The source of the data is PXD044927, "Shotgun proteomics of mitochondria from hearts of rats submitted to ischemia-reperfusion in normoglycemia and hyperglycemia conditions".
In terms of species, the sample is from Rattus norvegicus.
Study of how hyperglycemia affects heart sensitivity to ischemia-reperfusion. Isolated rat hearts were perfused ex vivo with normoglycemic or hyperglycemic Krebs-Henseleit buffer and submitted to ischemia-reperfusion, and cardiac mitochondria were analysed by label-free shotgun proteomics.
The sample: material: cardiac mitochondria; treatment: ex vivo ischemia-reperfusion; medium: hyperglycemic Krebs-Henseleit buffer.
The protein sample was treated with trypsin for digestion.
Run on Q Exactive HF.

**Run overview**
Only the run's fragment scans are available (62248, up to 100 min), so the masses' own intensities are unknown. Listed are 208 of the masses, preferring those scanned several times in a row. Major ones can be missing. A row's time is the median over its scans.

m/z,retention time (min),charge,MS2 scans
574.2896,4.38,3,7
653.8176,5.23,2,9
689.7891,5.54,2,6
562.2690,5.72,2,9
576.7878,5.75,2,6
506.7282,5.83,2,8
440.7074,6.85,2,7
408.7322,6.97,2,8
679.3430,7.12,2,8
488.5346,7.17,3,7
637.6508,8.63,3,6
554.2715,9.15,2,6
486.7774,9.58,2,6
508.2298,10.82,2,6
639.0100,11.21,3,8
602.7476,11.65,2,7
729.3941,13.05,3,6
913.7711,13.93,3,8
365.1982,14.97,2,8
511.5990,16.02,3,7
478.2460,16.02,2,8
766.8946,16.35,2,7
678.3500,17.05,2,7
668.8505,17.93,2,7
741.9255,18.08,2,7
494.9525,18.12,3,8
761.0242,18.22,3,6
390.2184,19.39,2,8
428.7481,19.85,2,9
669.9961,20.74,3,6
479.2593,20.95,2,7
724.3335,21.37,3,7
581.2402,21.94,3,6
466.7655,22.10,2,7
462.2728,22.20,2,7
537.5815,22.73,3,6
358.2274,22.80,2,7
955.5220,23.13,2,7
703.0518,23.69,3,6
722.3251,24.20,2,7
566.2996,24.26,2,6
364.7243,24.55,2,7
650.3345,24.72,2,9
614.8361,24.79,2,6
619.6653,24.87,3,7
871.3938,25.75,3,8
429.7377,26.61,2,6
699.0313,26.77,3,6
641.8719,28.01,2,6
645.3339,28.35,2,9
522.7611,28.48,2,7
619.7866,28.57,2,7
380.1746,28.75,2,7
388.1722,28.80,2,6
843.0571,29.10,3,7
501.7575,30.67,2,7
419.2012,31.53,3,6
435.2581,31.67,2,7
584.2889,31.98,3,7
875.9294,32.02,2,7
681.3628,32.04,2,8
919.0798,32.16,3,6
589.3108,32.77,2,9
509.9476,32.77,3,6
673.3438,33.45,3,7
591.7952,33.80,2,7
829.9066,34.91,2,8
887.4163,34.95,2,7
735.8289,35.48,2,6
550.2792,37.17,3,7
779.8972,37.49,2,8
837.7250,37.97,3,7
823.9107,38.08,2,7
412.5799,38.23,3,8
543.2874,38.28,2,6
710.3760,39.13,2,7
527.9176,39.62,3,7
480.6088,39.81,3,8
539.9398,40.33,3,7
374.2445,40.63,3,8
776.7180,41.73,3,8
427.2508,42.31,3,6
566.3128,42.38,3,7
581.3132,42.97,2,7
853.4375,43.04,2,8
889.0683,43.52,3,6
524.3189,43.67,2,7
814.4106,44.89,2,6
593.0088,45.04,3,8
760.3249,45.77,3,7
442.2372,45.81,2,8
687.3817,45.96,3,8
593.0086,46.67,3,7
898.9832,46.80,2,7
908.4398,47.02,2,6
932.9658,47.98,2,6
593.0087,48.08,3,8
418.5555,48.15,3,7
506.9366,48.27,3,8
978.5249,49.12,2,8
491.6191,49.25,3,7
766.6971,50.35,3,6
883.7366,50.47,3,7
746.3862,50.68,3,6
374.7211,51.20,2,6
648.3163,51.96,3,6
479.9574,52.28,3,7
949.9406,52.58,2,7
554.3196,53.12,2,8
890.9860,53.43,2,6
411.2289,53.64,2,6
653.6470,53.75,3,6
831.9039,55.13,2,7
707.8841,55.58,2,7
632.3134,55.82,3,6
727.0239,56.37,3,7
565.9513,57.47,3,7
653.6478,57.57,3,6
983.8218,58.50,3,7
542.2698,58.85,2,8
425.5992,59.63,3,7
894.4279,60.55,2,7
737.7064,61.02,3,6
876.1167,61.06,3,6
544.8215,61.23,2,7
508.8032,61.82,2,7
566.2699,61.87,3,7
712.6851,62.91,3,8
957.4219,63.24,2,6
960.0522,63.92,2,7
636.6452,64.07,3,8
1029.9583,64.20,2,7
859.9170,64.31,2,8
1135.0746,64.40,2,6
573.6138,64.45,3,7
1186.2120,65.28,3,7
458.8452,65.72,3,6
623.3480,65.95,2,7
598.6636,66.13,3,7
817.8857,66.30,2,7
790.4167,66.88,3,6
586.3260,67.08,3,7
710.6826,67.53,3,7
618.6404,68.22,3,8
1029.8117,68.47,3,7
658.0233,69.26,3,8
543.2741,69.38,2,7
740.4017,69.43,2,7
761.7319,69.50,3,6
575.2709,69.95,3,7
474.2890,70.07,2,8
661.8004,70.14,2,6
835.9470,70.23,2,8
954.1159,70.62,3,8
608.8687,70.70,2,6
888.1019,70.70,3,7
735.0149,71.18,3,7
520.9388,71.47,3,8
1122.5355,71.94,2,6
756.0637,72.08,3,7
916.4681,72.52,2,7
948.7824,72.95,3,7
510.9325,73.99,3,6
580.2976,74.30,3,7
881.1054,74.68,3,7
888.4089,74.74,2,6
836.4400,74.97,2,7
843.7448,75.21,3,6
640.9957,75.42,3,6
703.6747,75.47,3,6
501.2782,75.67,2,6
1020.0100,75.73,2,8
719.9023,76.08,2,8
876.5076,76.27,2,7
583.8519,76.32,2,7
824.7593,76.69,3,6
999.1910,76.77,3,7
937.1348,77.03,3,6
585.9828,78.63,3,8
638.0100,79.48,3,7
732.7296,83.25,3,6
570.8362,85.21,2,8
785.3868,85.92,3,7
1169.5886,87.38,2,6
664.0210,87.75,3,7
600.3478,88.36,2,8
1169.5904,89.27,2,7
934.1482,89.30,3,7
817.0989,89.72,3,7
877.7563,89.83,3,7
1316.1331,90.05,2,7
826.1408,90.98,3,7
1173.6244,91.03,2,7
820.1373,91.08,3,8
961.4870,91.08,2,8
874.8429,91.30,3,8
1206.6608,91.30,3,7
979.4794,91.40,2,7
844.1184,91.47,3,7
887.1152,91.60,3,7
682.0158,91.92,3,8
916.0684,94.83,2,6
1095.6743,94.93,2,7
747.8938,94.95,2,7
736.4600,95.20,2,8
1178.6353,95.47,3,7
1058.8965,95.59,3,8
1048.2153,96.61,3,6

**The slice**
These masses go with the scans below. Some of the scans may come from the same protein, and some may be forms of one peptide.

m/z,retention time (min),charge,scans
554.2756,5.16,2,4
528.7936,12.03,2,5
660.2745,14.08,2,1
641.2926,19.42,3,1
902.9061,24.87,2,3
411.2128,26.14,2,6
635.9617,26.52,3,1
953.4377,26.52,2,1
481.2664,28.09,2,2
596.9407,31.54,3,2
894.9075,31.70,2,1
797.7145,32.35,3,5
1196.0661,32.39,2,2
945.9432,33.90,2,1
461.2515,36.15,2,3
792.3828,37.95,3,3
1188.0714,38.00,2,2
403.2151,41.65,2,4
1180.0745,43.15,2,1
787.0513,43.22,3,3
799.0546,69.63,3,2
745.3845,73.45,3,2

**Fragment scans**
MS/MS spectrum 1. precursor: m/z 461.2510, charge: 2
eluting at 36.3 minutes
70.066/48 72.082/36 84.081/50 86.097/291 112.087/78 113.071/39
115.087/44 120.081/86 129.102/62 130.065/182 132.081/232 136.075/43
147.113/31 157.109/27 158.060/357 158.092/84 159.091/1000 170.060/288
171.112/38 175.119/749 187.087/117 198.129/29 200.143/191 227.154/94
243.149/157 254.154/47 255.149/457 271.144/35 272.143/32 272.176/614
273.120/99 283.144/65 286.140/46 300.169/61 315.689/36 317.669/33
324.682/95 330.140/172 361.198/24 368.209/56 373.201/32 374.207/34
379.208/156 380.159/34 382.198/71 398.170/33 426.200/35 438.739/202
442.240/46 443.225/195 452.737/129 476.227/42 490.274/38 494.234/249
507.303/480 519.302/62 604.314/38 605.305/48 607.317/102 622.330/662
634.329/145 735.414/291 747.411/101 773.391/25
Peak identities: 147.113 -> y1 | 507.303 -> y4 | 254.154 -> y4++ | 622.330 -> y5 | 735.414 -> y6 | 368.209 -> y6++ | 300.169 -> b2 | 129.102 -> y1-H2O | 490.274 -> y4-NH3 | 604.314 -> y5-H2O | 605.305 -> y5-NH3 | 272.176 -> a2 | 452.737 -> parent-NH3++ | 286.140 -> int. LDG | 361.198 -> int. GFR | 476.227 -> int. DGFR | 84.081 -> K-NH3 immonium | 86.097 -> L/I immonium | 112.087 -> R-NH3 immonium | 120.081 -> F immonium | 159.091 -> W immonium
Potential peptides:
- WLDGFRK: 0.99
Protein: Cytochrome b-c1 complex subunit 7 (Uqcrb, K3W4V0)

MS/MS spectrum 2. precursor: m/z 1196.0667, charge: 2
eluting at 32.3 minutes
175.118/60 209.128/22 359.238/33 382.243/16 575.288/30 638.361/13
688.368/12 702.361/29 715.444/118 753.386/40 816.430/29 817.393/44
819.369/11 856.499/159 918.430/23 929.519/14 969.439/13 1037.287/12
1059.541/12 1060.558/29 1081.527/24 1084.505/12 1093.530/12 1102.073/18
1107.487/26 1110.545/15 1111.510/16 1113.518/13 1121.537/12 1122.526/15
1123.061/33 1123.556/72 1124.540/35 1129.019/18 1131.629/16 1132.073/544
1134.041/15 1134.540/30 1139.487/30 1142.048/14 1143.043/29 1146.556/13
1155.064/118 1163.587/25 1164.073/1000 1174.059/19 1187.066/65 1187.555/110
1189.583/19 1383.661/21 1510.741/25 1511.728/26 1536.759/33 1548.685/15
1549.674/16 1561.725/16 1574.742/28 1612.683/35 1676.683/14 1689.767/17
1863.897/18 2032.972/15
Peak identities: 175.118 -> y1 | 359.238 -> y3 | 715.444 -> y6 | 1060.558 -> y9 | 1574.742 -> y13 | 1689.767 -> y14 | 702.361 -> b6 | 918.430 -> b8 | 1676.683 -> b14 | 1510.741 -> y13-CH4SO | 638.361 -> b6-CH4SO | 753.386 -> b7-CH4SO | 1612.683 -> b14-CH4SO | 1187.066 -> parent-H2O++ | 1187.555 -> parent-NH3++
Potential peptides:
- LGLM[Oxidation]RDDTM[Oxidation]HETEDVKEAIR: 0.90
Protein: Cytochrome b-c1 complex subunit 7 (Uqcrb, K3W4V0)

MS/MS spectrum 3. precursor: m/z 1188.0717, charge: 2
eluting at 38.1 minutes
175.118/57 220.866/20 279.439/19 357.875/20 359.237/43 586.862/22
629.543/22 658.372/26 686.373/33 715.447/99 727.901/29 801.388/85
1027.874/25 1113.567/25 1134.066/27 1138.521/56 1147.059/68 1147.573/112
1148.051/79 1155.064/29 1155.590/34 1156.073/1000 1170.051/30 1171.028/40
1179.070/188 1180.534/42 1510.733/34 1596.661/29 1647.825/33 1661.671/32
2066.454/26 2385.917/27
Compared with scan 2, this peptide measures about 15.99 Da lighter. The peaks in common include scan 2's y1, y3 and y6. Shifted by that mass: that scan's b6 to 686.373.
Peak identities: 175.118 -> y1 | 359.237 -> y3 | 715.447 -> y6 | 686.373 -> b6 | 801.388 -> b7 | 658.372 -> a6 | 1156.073 -> parent-CH4SO++ | 1179.070 -> parent-H2O++
Potential peptides:
- LGLMRDDTM[Oxidation]HETEDVKEAIR: 0.90
Protein: Cytochrome b-c1 complex subunit 7 (Uqcrb, K3W4V0)

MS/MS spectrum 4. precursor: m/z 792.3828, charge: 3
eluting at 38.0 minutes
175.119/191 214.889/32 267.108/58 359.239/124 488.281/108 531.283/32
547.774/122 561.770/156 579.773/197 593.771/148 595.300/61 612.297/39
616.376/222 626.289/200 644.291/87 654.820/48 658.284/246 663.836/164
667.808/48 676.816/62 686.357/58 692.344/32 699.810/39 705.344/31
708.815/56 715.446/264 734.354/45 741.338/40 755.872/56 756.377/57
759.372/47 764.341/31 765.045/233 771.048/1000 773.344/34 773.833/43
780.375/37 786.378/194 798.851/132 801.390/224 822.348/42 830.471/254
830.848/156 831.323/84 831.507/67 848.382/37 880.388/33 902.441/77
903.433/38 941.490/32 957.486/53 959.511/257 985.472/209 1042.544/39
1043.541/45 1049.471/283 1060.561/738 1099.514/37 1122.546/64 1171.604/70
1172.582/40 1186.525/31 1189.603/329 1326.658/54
Same neutral mass as scan 3, at another charge and at about the same time. Shared peaks include that scan's b6, b7, y1, y3 and y6.
Peak identities: 175.119 -> y1 | 359.239 -> y3 | 488.281 -> y4 | 616.376 -> y5 | 715.446 -> y6 | 830.471 -> y7 | 959.511 -> y8 | 1060.561 -> y9 | 1189.603 -> y10 | 595.300 -> y10++ | 1326.658 -> y11 | 663.836 -> y11++ | 686.357 -> b6 | 801.390 -> b7 | 902.441 -> b8 | 1049.471 -> b9 | 1186.525 -> b10 | 593.771 -> b10++ | 658.284 -> b11++ | 708.815 -> b12++ | 773.344 -> b13++ | 830.848 -> b14++ | 880.388 -> b15++ | 941.490 -> y8-H2O | 1042.544 -> y9-H2O | 1043.541 -> y9-NH3 | 1171.604 -> y10-H2O | 1172.582 -> y10-NH3 | 654.820 -> y11-H2O++ | 985.472 -> b9-CH4SO | 699.810 -> b12-H2O++ | 764.341 -> b13-H2O++ | 771.048 -> parent-CH4SO+++ | 786.378 -> parent-H2O+++ | 267.108 -> int. HE
Potential peptides:
- LGLMRDDTM[Oxidation]HETEDVKEAIR: 0.99
Protein: Cytochrome b-c1 complex subunit 7 (Uqcrb, K3W4V0)

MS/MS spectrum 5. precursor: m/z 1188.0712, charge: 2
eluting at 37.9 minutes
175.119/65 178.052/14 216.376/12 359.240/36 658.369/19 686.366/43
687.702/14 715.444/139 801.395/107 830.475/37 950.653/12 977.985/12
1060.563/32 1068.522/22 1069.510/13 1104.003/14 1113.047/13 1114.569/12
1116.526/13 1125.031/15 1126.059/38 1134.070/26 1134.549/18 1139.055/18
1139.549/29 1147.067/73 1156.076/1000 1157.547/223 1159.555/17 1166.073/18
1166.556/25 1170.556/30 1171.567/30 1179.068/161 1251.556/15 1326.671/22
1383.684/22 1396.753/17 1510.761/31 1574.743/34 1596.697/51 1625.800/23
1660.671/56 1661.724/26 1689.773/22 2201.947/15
Same precursor as scan 3 and at about the same time. The peaks in common include that scan's b6, b7, y1, y3 and y6.
Peak identities: 175.119 -> y1 | 359.240 -> y3 | 715.444 -> y6 | 830.475 -> y7 | 1060.563 -> y9 | 1326.671 -> y11 | 1574.743 -> y13 | 1689.773 -> y14 | 686.366 -> b6 | 801.395 -> b7 | 1660.671 -> b14 | 1596.697 -> b14-CH4SO | 658.369 -> a6 | 1156.076 -> parent-CH4SO++ | 1179.068 -> parent-H2O++
Potential peptides:
- LGLMRDDTM[Oxidation]HETEDVKEAIR: 0.90
Protein: Cytochrome b-c1 complex subunit 7 (Uqcrb, K3W4V0)

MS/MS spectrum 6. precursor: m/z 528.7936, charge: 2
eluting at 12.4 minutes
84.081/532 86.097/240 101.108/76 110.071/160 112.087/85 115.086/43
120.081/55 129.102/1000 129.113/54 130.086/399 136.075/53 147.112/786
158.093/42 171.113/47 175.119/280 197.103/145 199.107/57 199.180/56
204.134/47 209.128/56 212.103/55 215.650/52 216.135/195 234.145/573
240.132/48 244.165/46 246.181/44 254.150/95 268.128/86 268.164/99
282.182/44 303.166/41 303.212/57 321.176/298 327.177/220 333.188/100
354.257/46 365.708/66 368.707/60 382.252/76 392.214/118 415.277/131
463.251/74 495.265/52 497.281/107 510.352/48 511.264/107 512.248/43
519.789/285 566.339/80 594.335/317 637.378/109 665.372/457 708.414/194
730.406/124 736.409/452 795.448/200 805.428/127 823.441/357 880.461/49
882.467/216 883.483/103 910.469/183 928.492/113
Peak identities: 147.112 -> y1 | 234.145 -> y2 | 321.176 -> y3 | 392.214 -> y4 | 463.251 -> y5 | 730.406 -> y8 | 365.708 -> y8++ | 327.177 -> b3 | 495.265 -> b5 | 594.335 -> b6 | 665.372 -> b7 | 333.188 -> b7++ | 736.409 -> b8 | 368.707 -> b8++ | 823.441 -> b9 | 910.469 -> b10 | 129.102 -> y1-H2O | 130.086 -> y1-NH3 | 216.135 -> y2-H2O | 303.166 -> y3-H2O | 805.428 -> b9-H2O | 566.339 -> a6 | 637.378 -> a7 | 708.414 -> a8 | 795.448 -> a9 | 519.789 -> parent-H2O++ | 171.113 -> int. AV | 268.164 -> int. PAV | 84.081 -> K-NH3 immonium | 101.108 -> K immonium | 112.087 -> R-NH3 immonium | 129.113 -> R immonium
Potential peptides:
- [Acetyl]-AGRPAVAASSK: 0.99
Protein: Cytochrome b-c1 complex subunit 7 (Uqcrb, K3W4V0)

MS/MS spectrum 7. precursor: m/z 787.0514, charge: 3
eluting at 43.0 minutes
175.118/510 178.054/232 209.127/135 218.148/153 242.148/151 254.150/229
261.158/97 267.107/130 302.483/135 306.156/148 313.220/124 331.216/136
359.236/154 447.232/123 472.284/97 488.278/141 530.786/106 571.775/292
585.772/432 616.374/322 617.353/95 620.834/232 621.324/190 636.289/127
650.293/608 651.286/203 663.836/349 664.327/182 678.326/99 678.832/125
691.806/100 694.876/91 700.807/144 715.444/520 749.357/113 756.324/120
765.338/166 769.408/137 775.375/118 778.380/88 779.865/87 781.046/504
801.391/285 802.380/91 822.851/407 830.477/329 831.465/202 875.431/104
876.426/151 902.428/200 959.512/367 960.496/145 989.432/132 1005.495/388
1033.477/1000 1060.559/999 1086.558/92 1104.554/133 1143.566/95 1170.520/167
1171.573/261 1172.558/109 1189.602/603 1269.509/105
Against scan 4, this peptide measures about 15.99 Da lighter. The peaks in common include that scan's y4, y5, y6, y7, y8, y9, y10 and y11++. Shifted by that mass, divided by the ion's charge: that scan's b9 to 1033.477, b10 to 1170.520, b10++ to 585.772, b11++ to 650.293, b12++ to 700.807.
Peak identities: 175.118 -> y1 | 359.236 -> y3 | 488.278 -> y4 | 616.374 -> y5 | 715.444 -> y6 | 830.477 -> y7 | 959.512 -> y8 | 1060.559 -> y9 | 530.786 -> y9++ | 1189.602 -> y10 | 663.836 -> y11++ | 779.865 -> y13++ | 749.357 -> y19+++ | 801.391 -> b7 | 902.428 -> b8 | 1033.477 -> b9 | 1170.520 -> b10 | 585.772 -> b10++ | 650.293 -> b11++ | 700.807 -> b12++ | 765.338 -> b13++ | 822.851 -> b14++ | 1172.558 -> y10-NH3 | 691.806 -> b12-H2O++ | 756.324 -> b13-H2O++ | 781.046 -> parent-H2O+++ | 267.107 -> int. HE
Potential peptides:
- LGLMRDDTMHETEDVKEAIR: 0.99
Protein: Cytochrome b-c1 complex subunit 7 (Uqcrb, K3W4V0)

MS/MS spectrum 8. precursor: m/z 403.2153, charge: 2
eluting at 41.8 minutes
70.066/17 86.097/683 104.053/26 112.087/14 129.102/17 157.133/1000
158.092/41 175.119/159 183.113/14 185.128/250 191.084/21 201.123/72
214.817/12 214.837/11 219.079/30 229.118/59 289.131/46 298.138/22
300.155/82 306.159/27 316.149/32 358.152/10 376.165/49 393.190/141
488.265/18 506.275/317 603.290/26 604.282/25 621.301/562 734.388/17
Peak identities: 175.119 -> y1 | 306.159 -> y2 | 393.190 -> y3 | 506.275 -> y4 | 621.301 -> y5 | 734.388 -> y6 | 185.128 -> b2 | 300.155 -> b3 | 158.092 -> y1-NH3 | 289.131 -> y2-NH3 | 376.165 -> y3-NH3 | 488.265 -> y4-H2O | 603.290 -> y5-H2O | 157.133 -> a2 | 183.113 -> int. LS-H2O | 191.084 -> int. SM-CO | 201.123 -> int. LS | 219.079 -> int. SM | 229.118 -> int. LD | 298.138 -> int. DLS-H2O | 316.149 -> int. DLS | 86.097 -> L/I immonium | 104.053 -> M immonium | 112.087 -> R-NH3 immonium
Potential peptides:
- ALDLSMR: 0.99
Protein: Cytochrome b-c1 complex subunit 7 (Uqcrb, K3W4V0)

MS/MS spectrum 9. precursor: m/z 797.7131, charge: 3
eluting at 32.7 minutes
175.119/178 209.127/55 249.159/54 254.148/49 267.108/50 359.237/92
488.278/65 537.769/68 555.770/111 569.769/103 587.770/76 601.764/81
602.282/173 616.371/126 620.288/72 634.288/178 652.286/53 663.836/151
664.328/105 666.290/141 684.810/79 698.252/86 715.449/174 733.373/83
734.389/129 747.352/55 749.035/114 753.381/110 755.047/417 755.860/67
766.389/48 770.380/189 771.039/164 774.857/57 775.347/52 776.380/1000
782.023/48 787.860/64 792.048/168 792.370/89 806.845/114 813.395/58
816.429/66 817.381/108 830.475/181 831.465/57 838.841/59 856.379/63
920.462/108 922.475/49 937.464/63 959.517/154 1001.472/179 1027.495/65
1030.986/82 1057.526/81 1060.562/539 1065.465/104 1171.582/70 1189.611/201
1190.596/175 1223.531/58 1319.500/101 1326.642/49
Same neutral mass as scan 2, in a different charge state and at about the same time. The peaks in common include that scan's y1, y3, y6 and y9.
Peak identities: 175.119 -> y1 | 359.237 -> y3 | 488.278 -> y4 | 616.371 -> y5 | 715.449 -> y6 | 830.475 -> y7 | 959.517 -> y8 | 1060.562 -> y9 | 1189.611 -> y10 | 1326.642 -> y11 | 663.836 -> y11++ | 817.381 -> b7 | 1065.465 -> b9 | 601.764 -> b10++ | 666.290 -> b11++ | 838.841 -> b14++ | 1171.582 -> y10-H2O | 1001.472 -> b9-CH4SO | 776.380 -> parent-CH4SO+++ | 792.048 -> parent-NH3+++
Potential peptides:
- LGLM[Oxidation]RDDTM[Oxidation]HETEDVKEAIR: 0.99
Protein: Cytochrome b-c1 complex subunit 7 (Uqcrb, K3W4V0)

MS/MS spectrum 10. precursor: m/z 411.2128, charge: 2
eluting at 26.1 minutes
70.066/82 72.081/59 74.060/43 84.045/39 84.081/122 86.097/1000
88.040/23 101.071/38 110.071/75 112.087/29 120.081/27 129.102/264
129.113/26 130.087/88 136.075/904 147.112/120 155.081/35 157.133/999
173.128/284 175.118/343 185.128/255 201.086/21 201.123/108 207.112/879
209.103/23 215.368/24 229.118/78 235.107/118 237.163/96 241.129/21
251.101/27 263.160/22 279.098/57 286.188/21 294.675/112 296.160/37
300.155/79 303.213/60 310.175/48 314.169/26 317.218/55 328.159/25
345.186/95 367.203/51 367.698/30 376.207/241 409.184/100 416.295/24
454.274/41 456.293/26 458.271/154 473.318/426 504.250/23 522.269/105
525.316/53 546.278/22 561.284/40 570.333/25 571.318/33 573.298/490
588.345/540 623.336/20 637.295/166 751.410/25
Against scan 8, the neutral mass is about 16.00 Da heavier. Shared peaks include that scan's b2, b3 and y1. Moved by the same mass: that scan's y3 to 409.184, y4 to 522.269, y5 to 637.295.
Peak identities: 175.118 -> y1 | 409.184 -> y3 | 522.269 -> y4 | 637.295 -> y5 | 185.128 -> b2 | 300.155 -> b3 | 345.186 -> y3-CH4SO | 458.271 -> y4-CH4SO | 573.298 -> y5-CH4SO | 157.133 -> a2 | 86.097 -> L/I immonium | 88.040 -> D immonium | 112.087 -> R-NH3 immonium | 129.113 -> R immonium
Potential peptides:
- ALDLSM[Oxidation]R: 0.95
Protein: Cytochrome b-c1 complex subunit 7 (Uqcrb, K3W4V0)

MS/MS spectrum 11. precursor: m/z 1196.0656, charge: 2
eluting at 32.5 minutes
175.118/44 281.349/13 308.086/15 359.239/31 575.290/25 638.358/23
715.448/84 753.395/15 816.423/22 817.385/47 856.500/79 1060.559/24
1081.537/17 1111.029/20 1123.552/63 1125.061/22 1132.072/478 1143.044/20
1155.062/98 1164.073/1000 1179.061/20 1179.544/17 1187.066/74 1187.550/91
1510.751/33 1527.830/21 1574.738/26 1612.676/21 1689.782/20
The same neutral mass as scan 9, at another charge and at about the same time. The peaks in common include that scan's b7, y1, y3, y6 and y9.
Peak identities: 175.118 -> y1 | 359.239 -> y3 | 715.448 -> y6 | 1060.559 -> y9 | 1574.738 -> y13 | 1689.782 -> y14 | 817.385 -> b7 | 1510.751 -> y13-CH4SO | 638.358 -> b6-CH4SO | 1612.676 -> b14-CH4SO | 1164.073 -> parent-CH4SO++ | 1187.066 -> parent-H2O++ | 1187.550 -> parent-NH3++
Potential peptides:
- LGLM[Oxidation]RDDTM[Oxidation]HETEDVKEAIR: 0.90
Protein: Cytochrome b-c1 complex subunit 7 (Uqcrb, K3W4V0)

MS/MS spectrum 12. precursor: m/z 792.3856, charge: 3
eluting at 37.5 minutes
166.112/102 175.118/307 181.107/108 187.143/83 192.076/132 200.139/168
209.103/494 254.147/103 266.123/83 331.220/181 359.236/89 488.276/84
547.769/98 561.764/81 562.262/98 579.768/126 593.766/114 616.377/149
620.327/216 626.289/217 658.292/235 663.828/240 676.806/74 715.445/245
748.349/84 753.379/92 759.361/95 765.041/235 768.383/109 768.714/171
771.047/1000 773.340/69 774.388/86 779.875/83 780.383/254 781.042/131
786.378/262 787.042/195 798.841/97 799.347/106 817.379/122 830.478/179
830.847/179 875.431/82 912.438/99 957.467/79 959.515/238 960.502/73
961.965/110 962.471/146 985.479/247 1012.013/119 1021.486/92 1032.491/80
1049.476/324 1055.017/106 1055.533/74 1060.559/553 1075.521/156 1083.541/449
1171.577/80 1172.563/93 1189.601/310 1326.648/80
Same neutral mass as scan 3, in a different charge state. A modification may sit on another residue here, which would move the fragments between the two sites. The peaks in common include that scan's y1, y3 and y6.
Peak identities: 175.118 -> y1 | 359.236 -> y3 | 488.276 -> y4 | 616.377 -> y5 | 715.445 -> y6 | 830.478 -> y7 | 959.515 -> y8 | 1060.559 -> y9 | 1189.601 -> y10 | 1326.648 -> y11 | 663.828 -> y11++ | 779.875 -> y13++ | 817.379 -> b7 | 1049.476 -> b9 | 593.766 -> b10++ | 658.292 -> b11++ | 773.340 -> b13++ | 830.847 -> b14++ | 1171.577 -> y10-H2O | 1172.563 -> y10-NH3 | 985.479 -> b9-CH4SO | 771.047 -> parent-CH4SO+++ | 786.378 -> parent-H2O+++
Potential peptides:
- LGLM[Oxidation]RDDTMHETEDVKEAIR: 0.99
Protein: Cytochrome b-c1 complex subunit 7 (Uqcrb, K3W4V0)

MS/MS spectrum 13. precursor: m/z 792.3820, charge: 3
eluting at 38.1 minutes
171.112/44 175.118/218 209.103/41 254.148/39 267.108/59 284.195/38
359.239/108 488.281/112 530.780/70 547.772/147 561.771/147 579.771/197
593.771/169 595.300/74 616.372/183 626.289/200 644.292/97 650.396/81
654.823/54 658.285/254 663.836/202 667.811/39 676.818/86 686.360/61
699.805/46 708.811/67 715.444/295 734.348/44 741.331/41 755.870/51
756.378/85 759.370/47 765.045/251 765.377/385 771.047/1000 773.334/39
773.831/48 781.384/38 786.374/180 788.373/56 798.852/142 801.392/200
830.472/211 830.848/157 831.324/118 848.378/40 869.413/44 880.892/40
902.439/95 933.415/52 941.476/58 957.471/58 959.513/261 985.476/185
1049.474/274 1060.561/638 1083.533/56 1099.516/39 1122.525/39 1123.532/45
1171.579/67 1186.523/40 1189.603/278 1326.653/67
Same precursor as scan 4 and at about the same time. The peaks in common include scan 4's y6, y7, y8, y9, y10, y10++, y11 and y11++.
Peak identities: 175.118 -> y1 | 359.239 -> y3 | 488.281 -> y4 | 616.372 -> y5 | 715.444 -> y6 | 830.472 -> y7 | 959.513 -> y8 | 1060.561 -> y9 | 530.780 -> y9++ | 1189.603 -> y10 | 595.300 -> y10++ | 1326.653 -> y11 | 663.836 -> y11++ | 171.112 -> b2 | 284.195 -> b3 | 686.360 -> b6 | 801.392 -> b7 | 902.439 -> b8 | 1049.474 -> b9 | 1186.523 -> b10 | 593.771 -> b10++ | 658.285 -> b11++ | 708.811 -> b12++ | 773.334 -> b13++ | 830.848 -> b14++ | 1171.579 -> y10-H2O | 654.823 -> y11-H2O++ | 1122.525 -> y19-H2O++ | 985.476 -> b9-CH4SO | 699.805 -> b12-H2O++ | 771.047 -> parent-CH4SO+++ | 786.374 -> parent-H2O+++ | 267.108 -> int. HE | 773.831 -> b13++ isotope
Potential peptides:
- LGLMRDDTM[Oxidation]HETEDVKEAIR: 0.99
Protein: Cytochrome b-c1 complex subunit 7 (Uqcrb, K3W4V0)

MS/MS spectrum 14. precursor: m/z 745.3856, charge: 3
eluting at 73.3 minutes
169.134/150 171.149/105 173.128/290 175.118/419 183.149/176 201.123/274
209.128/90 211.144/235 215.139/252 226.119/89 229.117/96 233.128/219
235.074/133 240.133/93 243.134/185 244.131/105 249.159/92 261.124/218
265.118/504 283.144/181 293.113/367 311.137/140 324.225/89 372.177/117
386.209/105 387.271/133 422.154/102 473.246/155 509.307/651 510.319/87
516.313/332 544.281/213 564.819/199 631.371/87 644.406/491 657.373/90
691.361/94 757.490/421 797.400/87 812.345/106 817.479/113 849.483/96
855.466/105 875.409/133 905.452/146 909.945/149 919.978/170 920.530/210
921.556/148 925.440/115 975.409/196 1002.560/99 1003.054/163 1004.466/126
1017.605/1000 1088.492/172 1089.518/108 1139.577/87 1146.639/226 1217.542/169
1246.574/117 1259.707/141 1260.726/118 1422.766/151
Peak identities: 175.118 -> y1 | 387.271 -> y3 | 516.313 -> y4 | 644.406 -> y5 | 757.490 -> y6 | 1017.605 -> y8 | 509.307 -> y8++ | 1146.639 -> y9 | 849.483 -> y13++ | 293.113 -> b2 | 422.154 -> b3 | 812.345 -> b6 | 975.409 -> b7 | 1088.492 -> b8 | 1217.542 -> b9 | 564.819 -> y9-H2O++ | 265.118 -> a2 | 201.123 -> int. EV-CO | 215.139 -> int. LE-CO | 229.117 -> int. EV | 233.128 -> int. PY-CO | 243.134 -> int. LE | 261.124 -> int. PY | 283.144 -> int. FY-CO | 311.137 -> int. FY
Potential peptides:
- YEEDKFYLEPYLKEVIR: 0.99
Protein: Cytochrome b-c1 complex subunit 7 (Uqcrb, K3W4V0)

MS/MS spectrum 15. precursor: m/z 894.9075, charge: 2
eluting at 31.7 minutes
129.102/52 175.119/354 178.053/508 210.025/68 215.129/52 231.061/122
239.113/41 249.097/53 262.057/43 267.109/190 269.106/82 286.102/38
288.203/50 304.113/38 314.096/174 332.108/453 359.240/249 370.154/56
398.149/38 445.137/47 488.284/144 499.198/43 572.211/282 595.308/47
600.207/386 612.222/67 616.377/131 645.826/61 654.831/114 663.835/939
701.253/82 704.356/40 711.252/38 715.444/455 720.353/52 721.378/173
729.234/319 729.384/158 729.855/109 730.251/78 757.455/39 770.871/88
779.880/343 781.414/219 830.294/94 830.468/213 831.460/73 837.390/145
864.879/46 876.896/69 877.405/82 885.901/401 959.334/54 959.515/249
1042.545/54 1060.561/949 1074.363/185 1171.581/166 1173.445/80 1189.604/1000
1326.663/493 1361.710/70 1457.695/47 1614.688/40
Relative to scan 7, this peptide measures about 570.33 Da lighter. The peaks in common include that scan's y5, y6, y7, y8, y9, y10, y11++ and y13++. Shifted by that mass: that scan's b7 to 231.061 (b2 here).
Peak identities: 175.119 -> y1 | 288.203 -> y2 | 359.240 -> y3 | 488.284 -> y4 | 616.377 -> y5 | 715.444 -> y6 | 830.468 -> y7 | 959.515 -> y8 | 1060.561 -> y9 | 1189.604 -> y10 | 595.308 -> y10++ | 1326.663 -> y11 | 663.835 -> y11++ | 1457.695 -> y12 | 779.880 -> y13++ | 837.390 -> y14++ | 231.061 -> b2 | 332.108 -> b3 | 600.207 -> b5 | 830.294 -> b7 | 959.334 -> b8 | 1074.363 -> b9 | 1173.445 -> b10 | 1614.688 -> b14 | 1042.545 -> y9-H2O | 654.831 -> y11-H2O++ | 720.353 -> y12-H2O++ | 770.871 -> y13-H2O++ | 314.096 -> b3-H2O | 445.137 -> b4-H2O | 304.113 -> a3 | 572.211 -> a5 | 885.901 -> parent-H2O++ | 239.113 -> int. HE-CO | 249.097 -> int. HE-H2O | 267.109 -> int. HE | 269.106 -> int. MH | 370.154 -> int. TMH | 398.149 -> int. MHE | 499.198 -> int. TMHE
Potential peptides:
- DDTMHETEDVKEAIR: 0.99
Protein: Cytochrome b-c1 complex subunit 7 (Uqcrb, K3W4V0)

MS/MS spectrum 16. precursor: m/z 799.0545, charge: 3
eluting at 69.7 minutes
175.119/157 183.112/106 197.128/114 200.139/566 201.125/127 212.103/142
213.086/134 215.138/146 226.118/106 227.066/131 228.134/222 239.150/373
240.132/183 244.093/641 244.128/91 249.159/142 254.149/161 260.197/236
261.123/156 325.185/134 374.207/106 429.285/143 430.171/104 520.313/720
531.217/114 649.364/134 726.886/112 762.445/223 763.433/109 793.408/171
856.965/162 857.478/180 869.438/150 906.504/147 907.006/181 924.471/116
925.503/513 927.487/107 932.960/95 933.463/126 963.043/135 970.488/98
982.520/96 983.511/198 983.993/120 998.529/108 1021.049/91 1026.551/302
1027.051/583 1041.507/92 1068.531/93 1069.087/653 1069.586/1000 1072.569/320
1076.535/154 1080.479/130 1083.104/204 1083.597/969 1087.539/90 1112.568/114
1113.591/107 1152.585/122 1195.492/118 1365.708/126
Peak identities: 260.197 -> y2 | 520.313 -> y4 | 649.364 -> y5 | 325.185 -> y5++ | 762.445 -> y6 | 925.503 -> y7 | 1072.569 -> y8 | 932.960 -> y14++ | 983.511 -> y15++ | 1076.535 -> y16++ | 244.093 -> b2 | 430.171 -> b3 | 531.217 -> b4 | 1080.479 -> b8 | 1195.492 -> b9 | 924.471 -> y14-NH3++ | 227.066 -> b2-NH3 | 374.207 -> int. PYL | 933.463 -> y14++ isotope
Potential peptides:
- DQWTKYEEDKFYLEPYLK: 0.99
Protein: Cytochrome b-c1 complex subunit 7 (Uqcrb, K3W4V0)

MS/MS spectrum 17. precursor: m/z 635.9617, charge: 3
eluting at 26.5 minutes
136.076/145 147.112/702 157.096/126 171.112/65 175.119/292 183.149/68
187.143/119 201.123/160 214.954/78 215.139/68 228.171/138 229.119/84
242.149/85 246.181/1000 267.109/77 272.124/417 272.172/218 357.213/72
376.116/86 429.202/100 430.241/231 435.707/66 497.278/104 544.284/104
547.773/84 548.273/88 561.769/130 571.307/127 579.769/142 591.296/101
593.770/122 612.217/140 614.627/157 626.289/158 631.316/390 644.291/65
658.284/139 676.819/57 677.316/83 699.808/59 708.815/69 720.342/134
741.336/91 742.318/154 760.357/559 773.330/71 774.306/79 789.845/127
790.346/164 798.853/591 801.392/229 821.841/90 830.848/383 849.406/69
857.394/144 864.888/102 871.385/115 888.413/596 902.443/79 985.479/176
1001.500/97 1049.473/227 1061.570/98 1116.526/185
Against scan 13, this peptide measures about 469.26 Da lighter. Shared peaks include scan 13's b7, b8, b9, b10++, b11++, b12++, b13++ and b14++. Moved by the same mass: scan 13's y5 to 147.112 (y1 here), y6 to 246.181 (y2 here), y9 to 591.296 (y5 here), y10 to 720.342 (y6 here), y11 to 857.394 (y7 here).
Peak identities: 147.112 -> y1 | 246.181 -> y2 | 591.296 -> y5 | 720.342 -> y6 | 857.394 -> y7 | 429.202 -> y7++ | 171.112 -> b2 | 801.392 -> b7 | 902.443 -> b8 | 1049.473 -> b9 | 593.770 -> b10++ | 658.284 -> b11++ | 708.815 -> b12++ | 773.330 -> b13++ | 830.848 -> b14++ | 228.171 -> y2-H2O | 985.479 -> b9-CH4SO | 699.808 -> b12-H2O++ | 821.841 -> b14-H2O++ | 871.385 -> b15-H2O++ | 614.627 -> parent-CH4SO+++
Potential peptides:
- LGLMRDDTM[Oxidation]HETEDVK: 0.99
Protein: Cytochrome b-c1 complex subunit 7 (Uqcrb, K3W4V0)

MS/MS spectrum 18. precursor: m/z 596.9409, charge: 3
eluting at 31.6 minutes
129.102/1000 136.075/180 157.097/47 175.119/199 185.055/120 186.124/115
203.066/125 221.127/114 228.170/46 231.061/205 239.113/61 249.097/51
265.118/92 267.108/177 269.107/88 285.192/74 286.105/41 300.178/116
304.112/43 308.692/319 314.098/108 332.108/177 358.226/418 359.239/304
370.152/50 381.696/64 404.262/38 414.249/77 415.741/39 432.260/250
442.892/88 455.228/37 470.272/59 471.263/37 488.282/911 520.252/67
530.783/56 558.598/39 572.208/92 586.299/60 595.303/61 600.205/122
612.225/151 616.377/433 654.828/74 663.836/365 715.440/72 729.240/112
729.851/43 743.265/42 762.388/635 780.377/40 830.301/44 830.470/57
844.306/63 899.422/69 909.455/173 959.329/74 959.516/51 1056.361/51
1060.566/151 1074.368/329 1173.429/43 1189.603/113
The same neutral mass as scan 15, in a different charge state and at about the same time. Shared peaks include that scan's y5, y6, y7, y8, y9, y10, y10++ and y11++.
Peak identities: 175.119 -> y1 | 359.239 -> y3 | 488.282 -> y4 | 616.377 -> y5 | 308.692 -> y5++ | 715.440 -> y6 | 358.226 -> y6++ | 830.470 -> y7 | 415.741 -> y7++ | 959.516 -> y8 | 1060.566 -> y9 | 530.783 -> y9++ | 1189.603 -> y10 | 595.303 -> y10++ | 663.836 -> y11++ | 520.252 -> y13+++ | 558.598 -> y14+++ | 231.061 -> b2 | 332.108 -> b3 | 600.205 -> b5 | 729.240 -> b6 | 830.301 -> b7 | 959.329 -> b8 | 1074.368 -> b9 | 1173.429 -> b10 | 470.272 -> y4-H2O | 471.263 -> y4-NH3 | 300.178 -> y5-NH3++ | 586.299 -> y10-H2O++ | 654.828 -> y11-H2O++ | 314.098 -> b3-H2O | 1056.361 -> b9-H2O | 203.066 -> a2 | 304.112 -> a3 | 572.208 -> a5 | 228.170 -> int. VK | 239.113 -> int. HE-CO | 249.097 -> int. HE-H2O | 267.108 -> int. HE | 269.107 -> int. MH | 370.152 -> int. TMH
Potential peptides:
- DDTMHETEDVKEAIR: 0.99
Protein: Cytochrome b-c1 complex subunit 7 (Uqcrb, K3W4V0)
Further peaks fit a co-eluting peptide: VGKFPFAANSR (2+, m/z 597.33): 157.097 -> b2 | 285.192 -> b3 | 432.260 -> b4 | 762.388 -> y7 | 909.455 -> y8

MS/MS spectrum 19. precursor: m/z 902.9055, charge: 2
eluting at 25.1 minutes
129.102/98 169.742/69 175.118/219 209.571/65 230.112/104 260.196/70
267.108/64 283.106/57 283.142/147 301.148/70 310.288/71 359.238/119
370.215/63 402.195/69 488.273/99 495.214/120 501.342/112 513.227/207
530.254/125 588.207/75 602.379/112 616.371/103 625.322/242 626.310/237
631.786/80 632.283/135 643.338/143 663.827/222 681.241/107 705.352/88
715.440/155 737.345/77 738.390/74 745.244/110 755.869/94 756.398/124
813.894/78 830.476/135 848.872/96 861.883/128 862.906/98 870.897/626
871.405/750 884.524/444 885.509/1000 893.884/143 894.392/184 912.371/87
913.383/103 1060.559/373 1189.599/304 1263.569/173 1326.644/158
Against scan 18, this peptide measures about 16.00 Da heavier. The peaks in common include that scan's y3, y4, y5, y6, y7, y9, y10 and y11++. Shifted by that mass: scan 18's b6 to 745.244.
Peak identities: 175.118 -> y1 | 359.238 -> y3 | 488.273 -> y4 | 616.371 -> y5 | 715.440 -> y6 | 830.476 -> y7 | 1060.559 -> y9 | 1189.599 -> y10 | 1326.644 -> y11 | 663.827 -> y11++ | 737.345 -> y12++ | 745.244 -> b6 | 705.352 -> y12-CH4SO++ | 681.241 -> b6-CH4SO | 870.897 -> parent-CH4SO++ | 893.884 -> parent-H2O++ | 894.392 -> parent-NH3++ | 871.405 -> parent-CH4SO++ isotope
Potential peptides:
- DDTM[Oxidation]HETEDVKEAIR: 0.99
Protein: Cytochrome b-c1 complex subunit 7 (Uqcrb, K3W4V0)

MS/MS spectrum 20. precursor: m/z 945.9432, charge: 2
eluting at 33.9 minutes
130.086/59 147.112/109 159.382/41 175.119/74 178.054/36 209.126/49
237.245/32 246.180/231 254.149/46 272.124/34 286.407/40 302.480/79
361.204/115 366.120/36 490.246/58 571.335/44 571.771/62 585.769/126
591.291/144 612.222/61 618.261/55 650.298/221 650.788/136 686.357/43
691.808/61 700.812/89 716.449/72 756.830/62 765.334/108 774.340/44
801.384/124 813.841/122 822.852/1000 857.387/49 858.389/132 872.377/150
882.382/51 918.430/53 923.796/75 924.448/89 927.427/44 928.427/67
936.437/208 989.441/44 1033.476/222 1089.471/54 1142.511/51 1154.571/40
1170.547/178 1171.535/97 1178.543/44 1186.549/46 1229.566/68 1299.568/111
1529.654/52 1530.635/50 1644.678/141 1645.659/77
Peak identities: 147.112 -> y1 | 246.180 -> y2 | 361.204 -> y3 | 490.246 -> y4 | 591.291 -> y5 | 857.387 -> y7 | 1089.471 -> y9 | 571.335 -> b5 | 686.357 -> b6 | 801.384 -> b7 | 1033.476 -> b9 | 1170.547 -> b10 | 585.769 -> b10++ | 1299.568 -> b11 | 650.298 -> b11++ | 700.812 -> b12++ | 1529.654 -> b13 | 765.334 -> b13++ | 1644.678 -> b14 | 822.852 -> b14++ | 872.377 -> b15++ | 130.086 -> y1-NH3 | 691.808 -> b12-H2O++ | 756.830 -> b13-NH3++ | 813.841 -> b14-H2O++ | 936.437 -> parent-H2O++ | 858.389 -> y7 isotope
Potential peptides:
- LGLMRDDTMHETEDVK isolated at M+1: 0.99
Protein: Cytochrome b-c1 complex subunit 7 (Uqcrb, K3W4V0)

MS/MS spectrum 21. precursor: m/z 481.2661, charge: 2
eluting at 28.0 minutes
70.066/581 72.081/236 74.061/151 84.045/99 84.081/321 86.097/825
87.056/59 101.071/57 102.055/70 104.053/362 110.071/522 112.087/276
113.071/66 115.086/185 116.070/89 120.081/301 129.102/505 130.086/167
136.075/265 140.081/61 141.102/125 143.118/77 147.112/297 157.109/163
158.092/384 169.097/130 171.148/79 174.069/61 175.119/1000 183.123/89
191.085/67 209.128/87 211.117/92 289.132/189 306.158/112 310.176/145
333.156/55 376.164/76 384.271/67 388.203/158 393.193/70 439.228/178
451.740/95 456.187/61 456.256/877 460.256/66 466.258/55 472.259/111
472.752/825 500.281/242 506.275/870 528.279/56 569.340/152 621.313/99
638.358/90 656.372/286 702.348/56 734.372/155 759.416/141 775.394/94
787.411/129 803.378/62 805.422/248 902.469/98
Relative to scan 8, this peptide measures about 156.10 Da heavier. Shared peaks include scan 8's y1, y2, y3 and y4. Shifted by that mass: scan 8's b3 to 456.256 (b4 here).
Peak identities: 175.119 -> y1 | 306.158 -> y2 | 393.193 -> y3 | 506.275 -> y4 | 805.422 -> y7 | 456.256 -> b4 | 569.340 -> b5 | 656.372 -> b6 | 787.411 -> b7 | 157.109 -> y1-H2O | 158.092 -> y1-NH3 | 289.132 -> y2-NH3 | 376.164 -> y3-NH3 | 211.117 -> b2-NH3 | 439.228 -> b4-NH3 | 638.358 -> b6-H2O | 759.416 -> a7 | 472.259 -> parent-H2O++ | 472.752 -> parent-NH3++ | 86.097 -> L/I immonium | 104.053 -> M immonium | 112.087 -> R-NH3 immonium
Potential peptides:
- RALDLSMR: 0.99
Protein: Cytochrome b-c1 complex subunit 7 (Uqcrb, K3W4V0)

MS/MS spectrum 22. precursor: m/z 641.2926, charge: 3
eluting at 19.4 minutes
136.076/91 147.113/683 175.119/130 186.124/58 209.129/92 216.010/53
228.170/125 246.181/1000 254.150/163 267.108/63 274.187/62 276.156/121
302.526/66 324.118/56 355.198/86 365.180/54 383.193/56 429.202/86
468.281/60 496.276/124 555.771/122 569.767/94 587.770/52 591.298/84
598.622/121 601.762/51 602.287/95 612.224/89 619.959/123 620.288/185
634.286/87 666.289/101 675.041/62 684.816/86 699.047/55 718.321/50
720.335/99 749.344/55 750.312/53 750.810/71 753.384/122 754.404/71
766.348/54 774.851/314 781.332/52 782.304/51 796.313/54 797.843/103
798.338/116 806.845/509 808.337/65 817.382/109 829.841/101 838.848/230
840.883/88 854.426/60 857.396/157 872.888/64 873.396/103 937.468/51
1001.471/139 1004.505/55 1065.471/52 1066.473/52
Against scan 17, the neutral mass is about 15.99 Da heavier. Shared peaks include that scan's y1, y2, y5, y6, y7 and y7++. Shifted by that mass, divided by the ion's charge: scan 17's b7 to 817.382, b9 to 1065.471, b10++ to 601.762, b11++ to 666.289, b13++ to 781.332.
Peak identities: 147.113 -> y1 | 246.181 -> y2 | 591.298 -> y5 | 720.335 -> y6 | 857.396 -> y7 | 429.202 -> y7++ | 817.382 -> b7 | 1065.471 -> b9 | 601.762 -> b10++ | 666.289 -> b11++ | 781.332 -> b13++ | 838.848 -> b14++ | 228.170 -> y2-H2O | 753.384 -> b7-CH4SO | 1001.471 -> b9-CH4SO | 829.841 -> b14-H2O++ | 619.959 -> parent-CH4SO+++ | 620.288 -> parent-CH4SO+++ isotope | 1066.473 -> b9 isotope
Potential peptides:
- LGLM[Oxidation]RDDTM[Oxidation]HETEDVK: 0.90
Protein: Cytochrome b-c1 complex subunit 7 (Uqcrb, K3W4V0)

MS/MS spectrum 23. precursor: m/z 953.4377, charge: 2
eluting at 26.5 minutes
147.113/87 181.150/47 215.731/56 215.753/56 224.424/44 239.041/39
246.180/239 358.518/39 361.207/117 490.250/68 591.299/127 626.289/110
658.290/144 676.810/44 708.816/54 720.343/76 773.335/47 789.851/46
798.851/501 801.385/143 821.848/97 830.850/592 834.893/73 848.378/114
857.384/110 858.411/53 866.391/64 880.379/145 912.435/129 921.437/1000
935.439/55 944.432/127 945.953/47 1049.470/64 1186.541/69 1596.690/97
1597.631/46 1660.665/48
The same neutral mass as scan 17, in a different charge state and at about the same time. Recurring here: scan 17's b12++, b13++, b14++, y1, y2, y5, y6 and y7.
Peak identities: 147.113 -> y1 | 246.180 -> y2 | 361.207 -> y3 | 490.250 -> y4 | 591.299 -> y5 | 720.343 -> y6 | 857.384 -> y7 | 801.385 -> b7 | 1049.470 -> b9 | 1186.541 -> b10 | 658.290 -> b11++ | 708.816 -> b12++ | 773.335 -> b13++ | 1660.665 -> b14 | 830.850 -> b14++ | 880.379 -> b15++ | 1596.690 -> b14-CH4SO | 821.848 -> b14-H2O++ | 921.437 -> parent-CH4SO++ | 944.432 -> parent-H2O++
Potential peptides:
- LGLMRDDTM[Oxidation]HETEDVK: 0.95
- LGLM[Oxidation]RDDTMHETEDVK: 0.05
The site of the modification is ambiguous.
Protein: Cytochrome b-c1 complex subunit 7 (Uqcrb, K3W4V0)

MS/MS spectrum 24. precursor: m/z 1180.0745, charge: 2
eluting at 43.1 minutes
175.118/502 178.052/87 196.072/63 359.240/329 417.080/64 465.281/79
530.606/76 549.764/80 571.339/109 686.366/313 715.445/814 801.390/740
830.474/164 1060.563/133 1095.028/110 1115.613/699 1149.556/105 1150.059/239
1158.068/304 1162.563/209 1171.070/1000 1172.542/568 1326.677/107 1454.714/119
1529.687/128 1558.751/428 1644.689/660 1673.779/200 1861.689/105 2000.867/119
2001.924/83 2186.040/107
The same neutral mass as scan 7, in a different charge state and at about the same time. Shared peaks include scan 7's b7, y1, y3, y6, y7 and y9.
Peak identities: 175.118 -> y1 | 359.240 -> y3 | 715.445 -> y6 | 830.474 -> y7 | 1060.563 -> y9 | 1558.751 -> y13 | 1673.779 -> y14 | 1095.028 -> y18++ | 571.339 -> b5 | 686.366 -> b6 | 801.390 -> b7 | 1644.689 -> b14 | 1171.070 -> parent-H2O++
Potential peptides:
- LGLMRDDTMHETEDVKEAIR: 0.99
Protein: Cytochrome b-c1 complex subunit 7 (Uqcrb, K3W4V0)

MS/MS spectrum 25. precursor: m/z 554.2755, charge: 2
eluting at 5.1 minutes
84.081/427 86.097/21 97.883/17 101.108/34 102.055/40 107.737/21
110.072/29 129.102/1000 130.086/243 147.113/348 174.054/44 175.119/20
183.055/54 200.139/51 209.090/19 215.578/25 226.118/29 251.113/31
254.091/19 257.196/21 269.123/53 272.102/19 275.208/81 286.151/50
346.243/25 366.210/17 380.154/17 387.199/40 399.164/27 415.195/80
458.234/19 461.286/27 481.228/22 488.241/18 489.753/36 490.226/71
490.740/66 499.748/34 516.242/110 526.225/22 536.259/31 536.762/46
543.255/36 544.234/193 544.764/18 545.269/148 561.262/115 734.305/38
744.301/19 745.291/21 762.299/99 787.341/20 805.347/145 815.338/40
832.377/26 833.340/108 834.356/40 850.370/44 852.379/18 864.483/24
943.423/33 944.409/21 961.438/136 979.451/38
Peak identities: 147.113 -> y1 | 275.208 -> y2 | 346.243 -> y3 | 489.753 -> y7++ | 286.151 -> b2 | 415.195 -> b3 | 544.234 -> b4 | 762.299 -> b5 | 833.340 -> b6 | 961.438 -> b7 | 481.228 -> b7++ | 129.102 -> y1-H2O | 130.086 -> y1-NH3 | 257.196 -> y2-H2O | 269.123 -> b2-NH3 | 526.225 -> b4-H2O | 744.301 -> b5-H2O | 815.338 -> b6-H2O | 943.423 -> b7-H2O | 944.409 -> b7-NH3 | 102.055 -> a1 | 387.199 -> a3 | 516.242 -> a4 | 734.305 -> a5 | 805.347 -> a6 | 545.269 -> parent-H2O++ | 84.081 -> K-NH3 immonium | 101.108 -> K immonium
Potential peptides:
- EREEW[Dioxidation]AKK: 0.90
Protein: Cytochrome b-c1 complex subunit 7 (Uqcrb, K3W4V0)

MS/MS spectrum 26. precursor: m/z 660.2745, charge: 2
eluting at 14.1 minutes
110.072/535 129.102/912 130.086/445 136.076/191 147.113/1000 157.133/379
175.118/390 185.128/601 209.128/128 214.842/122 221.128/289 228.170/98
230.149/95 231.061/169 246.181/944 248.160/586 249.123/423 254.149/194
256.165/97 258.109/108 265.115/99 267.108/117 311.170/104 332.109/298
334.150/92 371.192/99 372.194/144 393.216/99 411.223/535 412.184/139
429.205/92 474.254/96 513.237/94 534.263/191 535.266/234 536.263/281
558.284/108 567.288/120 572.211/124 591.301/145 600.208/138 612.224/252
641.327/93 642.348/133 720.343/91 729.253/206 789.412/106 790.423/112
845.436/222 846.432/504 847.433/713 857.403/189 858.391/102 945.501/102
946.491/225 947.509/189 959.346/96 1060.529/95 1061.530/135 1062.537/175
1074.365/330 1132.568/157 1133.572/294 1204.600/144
Compared with scan 15, this peptide measures about 469.27 Da lighter. The peaks in common include scan 15's b2, b3, b5, b8 and b9. Moved by the same mass: scan 15's y5 to 147.113 (y1 here), y6 to 246.181 (y2 here), y9 to 591.301 (y5 here), y10 to 720.343 (y6 here), y11 to 857.403 (y7 here).
Peak identities: 147.113 -> y1 | 246.181 -> y2 | 591.301 -> y5 | 720.343 -> y6 | 857.403 -> y7 | 429.205 -> y7++ | 231.061 -> b2 | 332.109 -> b3 | 600.208 -> b5 | 729.253 -> b6 | 959.346 -> b8 | 1074.365 -> b9 | 129.102 -> y1-H2O | 130.086 -> y1-NH3 | 228.170 -> y2-H2O | 572.211 -> a5 | 110.072 -> H immonium
Potential peptides:
- DDTMHETEDVK: 0.99
Protein: Cytochrome b-c1 complex subunit 7 (Uqcrb, K3W4V0)

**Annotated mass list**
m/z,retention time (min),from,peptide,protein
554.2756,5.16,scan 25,EREEW[Dioxidation]AKK,Uqcrb
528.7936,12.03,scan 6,[Acetyl]-AGRPAVAASSK,Uqcrb
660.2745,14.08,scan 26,DDTMHETEDVK,Uqcrb
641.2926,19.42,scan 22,LGLM[Oxidation]RDDTM[Oxidation]HETEDVK,Uqcrb
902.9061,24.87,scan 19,DDTM[Oxidation]HETEDVKEAIR,Uqcrb
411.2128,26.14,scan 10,ALDLSM[Oxidation]R,Uqcrb
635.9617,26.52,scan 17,LGLMRDDTM[Oxidation]HETEDVK,Uqcrb
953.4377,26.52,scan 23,LGLMRDDTM[Oxidation]HETEDVK (site uncertain),Uqcrb
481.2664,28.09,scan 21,RALDLSMR,Uqcrb
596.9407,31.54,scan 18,DDTMHETEDVKEAIR,Uqcrb
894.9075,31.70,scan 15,DDTMHETEDVKEAIR,Uqcrb
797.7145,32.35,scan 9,LGLM[Oxidation]RDDTM[Oxidation]HETEDVKEAIR,Uqcrb
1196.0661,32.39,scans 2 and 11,LGLM[Oxidation]RDDTM[Oxidation]HETEDVKEAIR,Uqcrb
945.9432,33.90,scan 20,LGLMRDDTMHETEDVK isolated at M+1,Uqcrb
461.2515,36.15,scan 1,WLDGFRK,Uqcrb
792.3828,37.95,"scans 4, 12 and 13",LGLMRDDTM[Oxidation]HETEDVKEAIR,Uqcrb
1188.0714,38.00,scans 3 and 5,LGLMRDDTM[Oxidation]HETEDVKEAIR,Uqcrb
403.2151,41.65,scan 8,ALDLSMR,Uqcrb
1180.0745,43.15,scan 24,LGLMRDDTMHETEDVKEAIR,Uqcrb
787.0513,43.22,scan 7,LGLMRDDTMHETEDVKEAIR,Uqcrb
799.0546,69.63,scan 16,DQWTKYEEDKFYLEPYLK,Uqcrb
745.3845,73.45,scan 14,YEEDKFYLEPYLKEVIR,Uqcrb

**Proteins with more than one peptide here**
- Scans 1, 2, 3, 4, 5, 6, 7, 8, 9, 10, 11, 12, 13, 14, 15, 16, 17, 18, 19, 20, 21, 22, 23, 24, 25 and 26: 11 peptides of Cytochrome b-c1 complex subunit 7 (Uqcrb, K3W4V0). These scans cover residues 2-19, 30-49, 65-72, 79-100 and 104-111 of its 111 residues.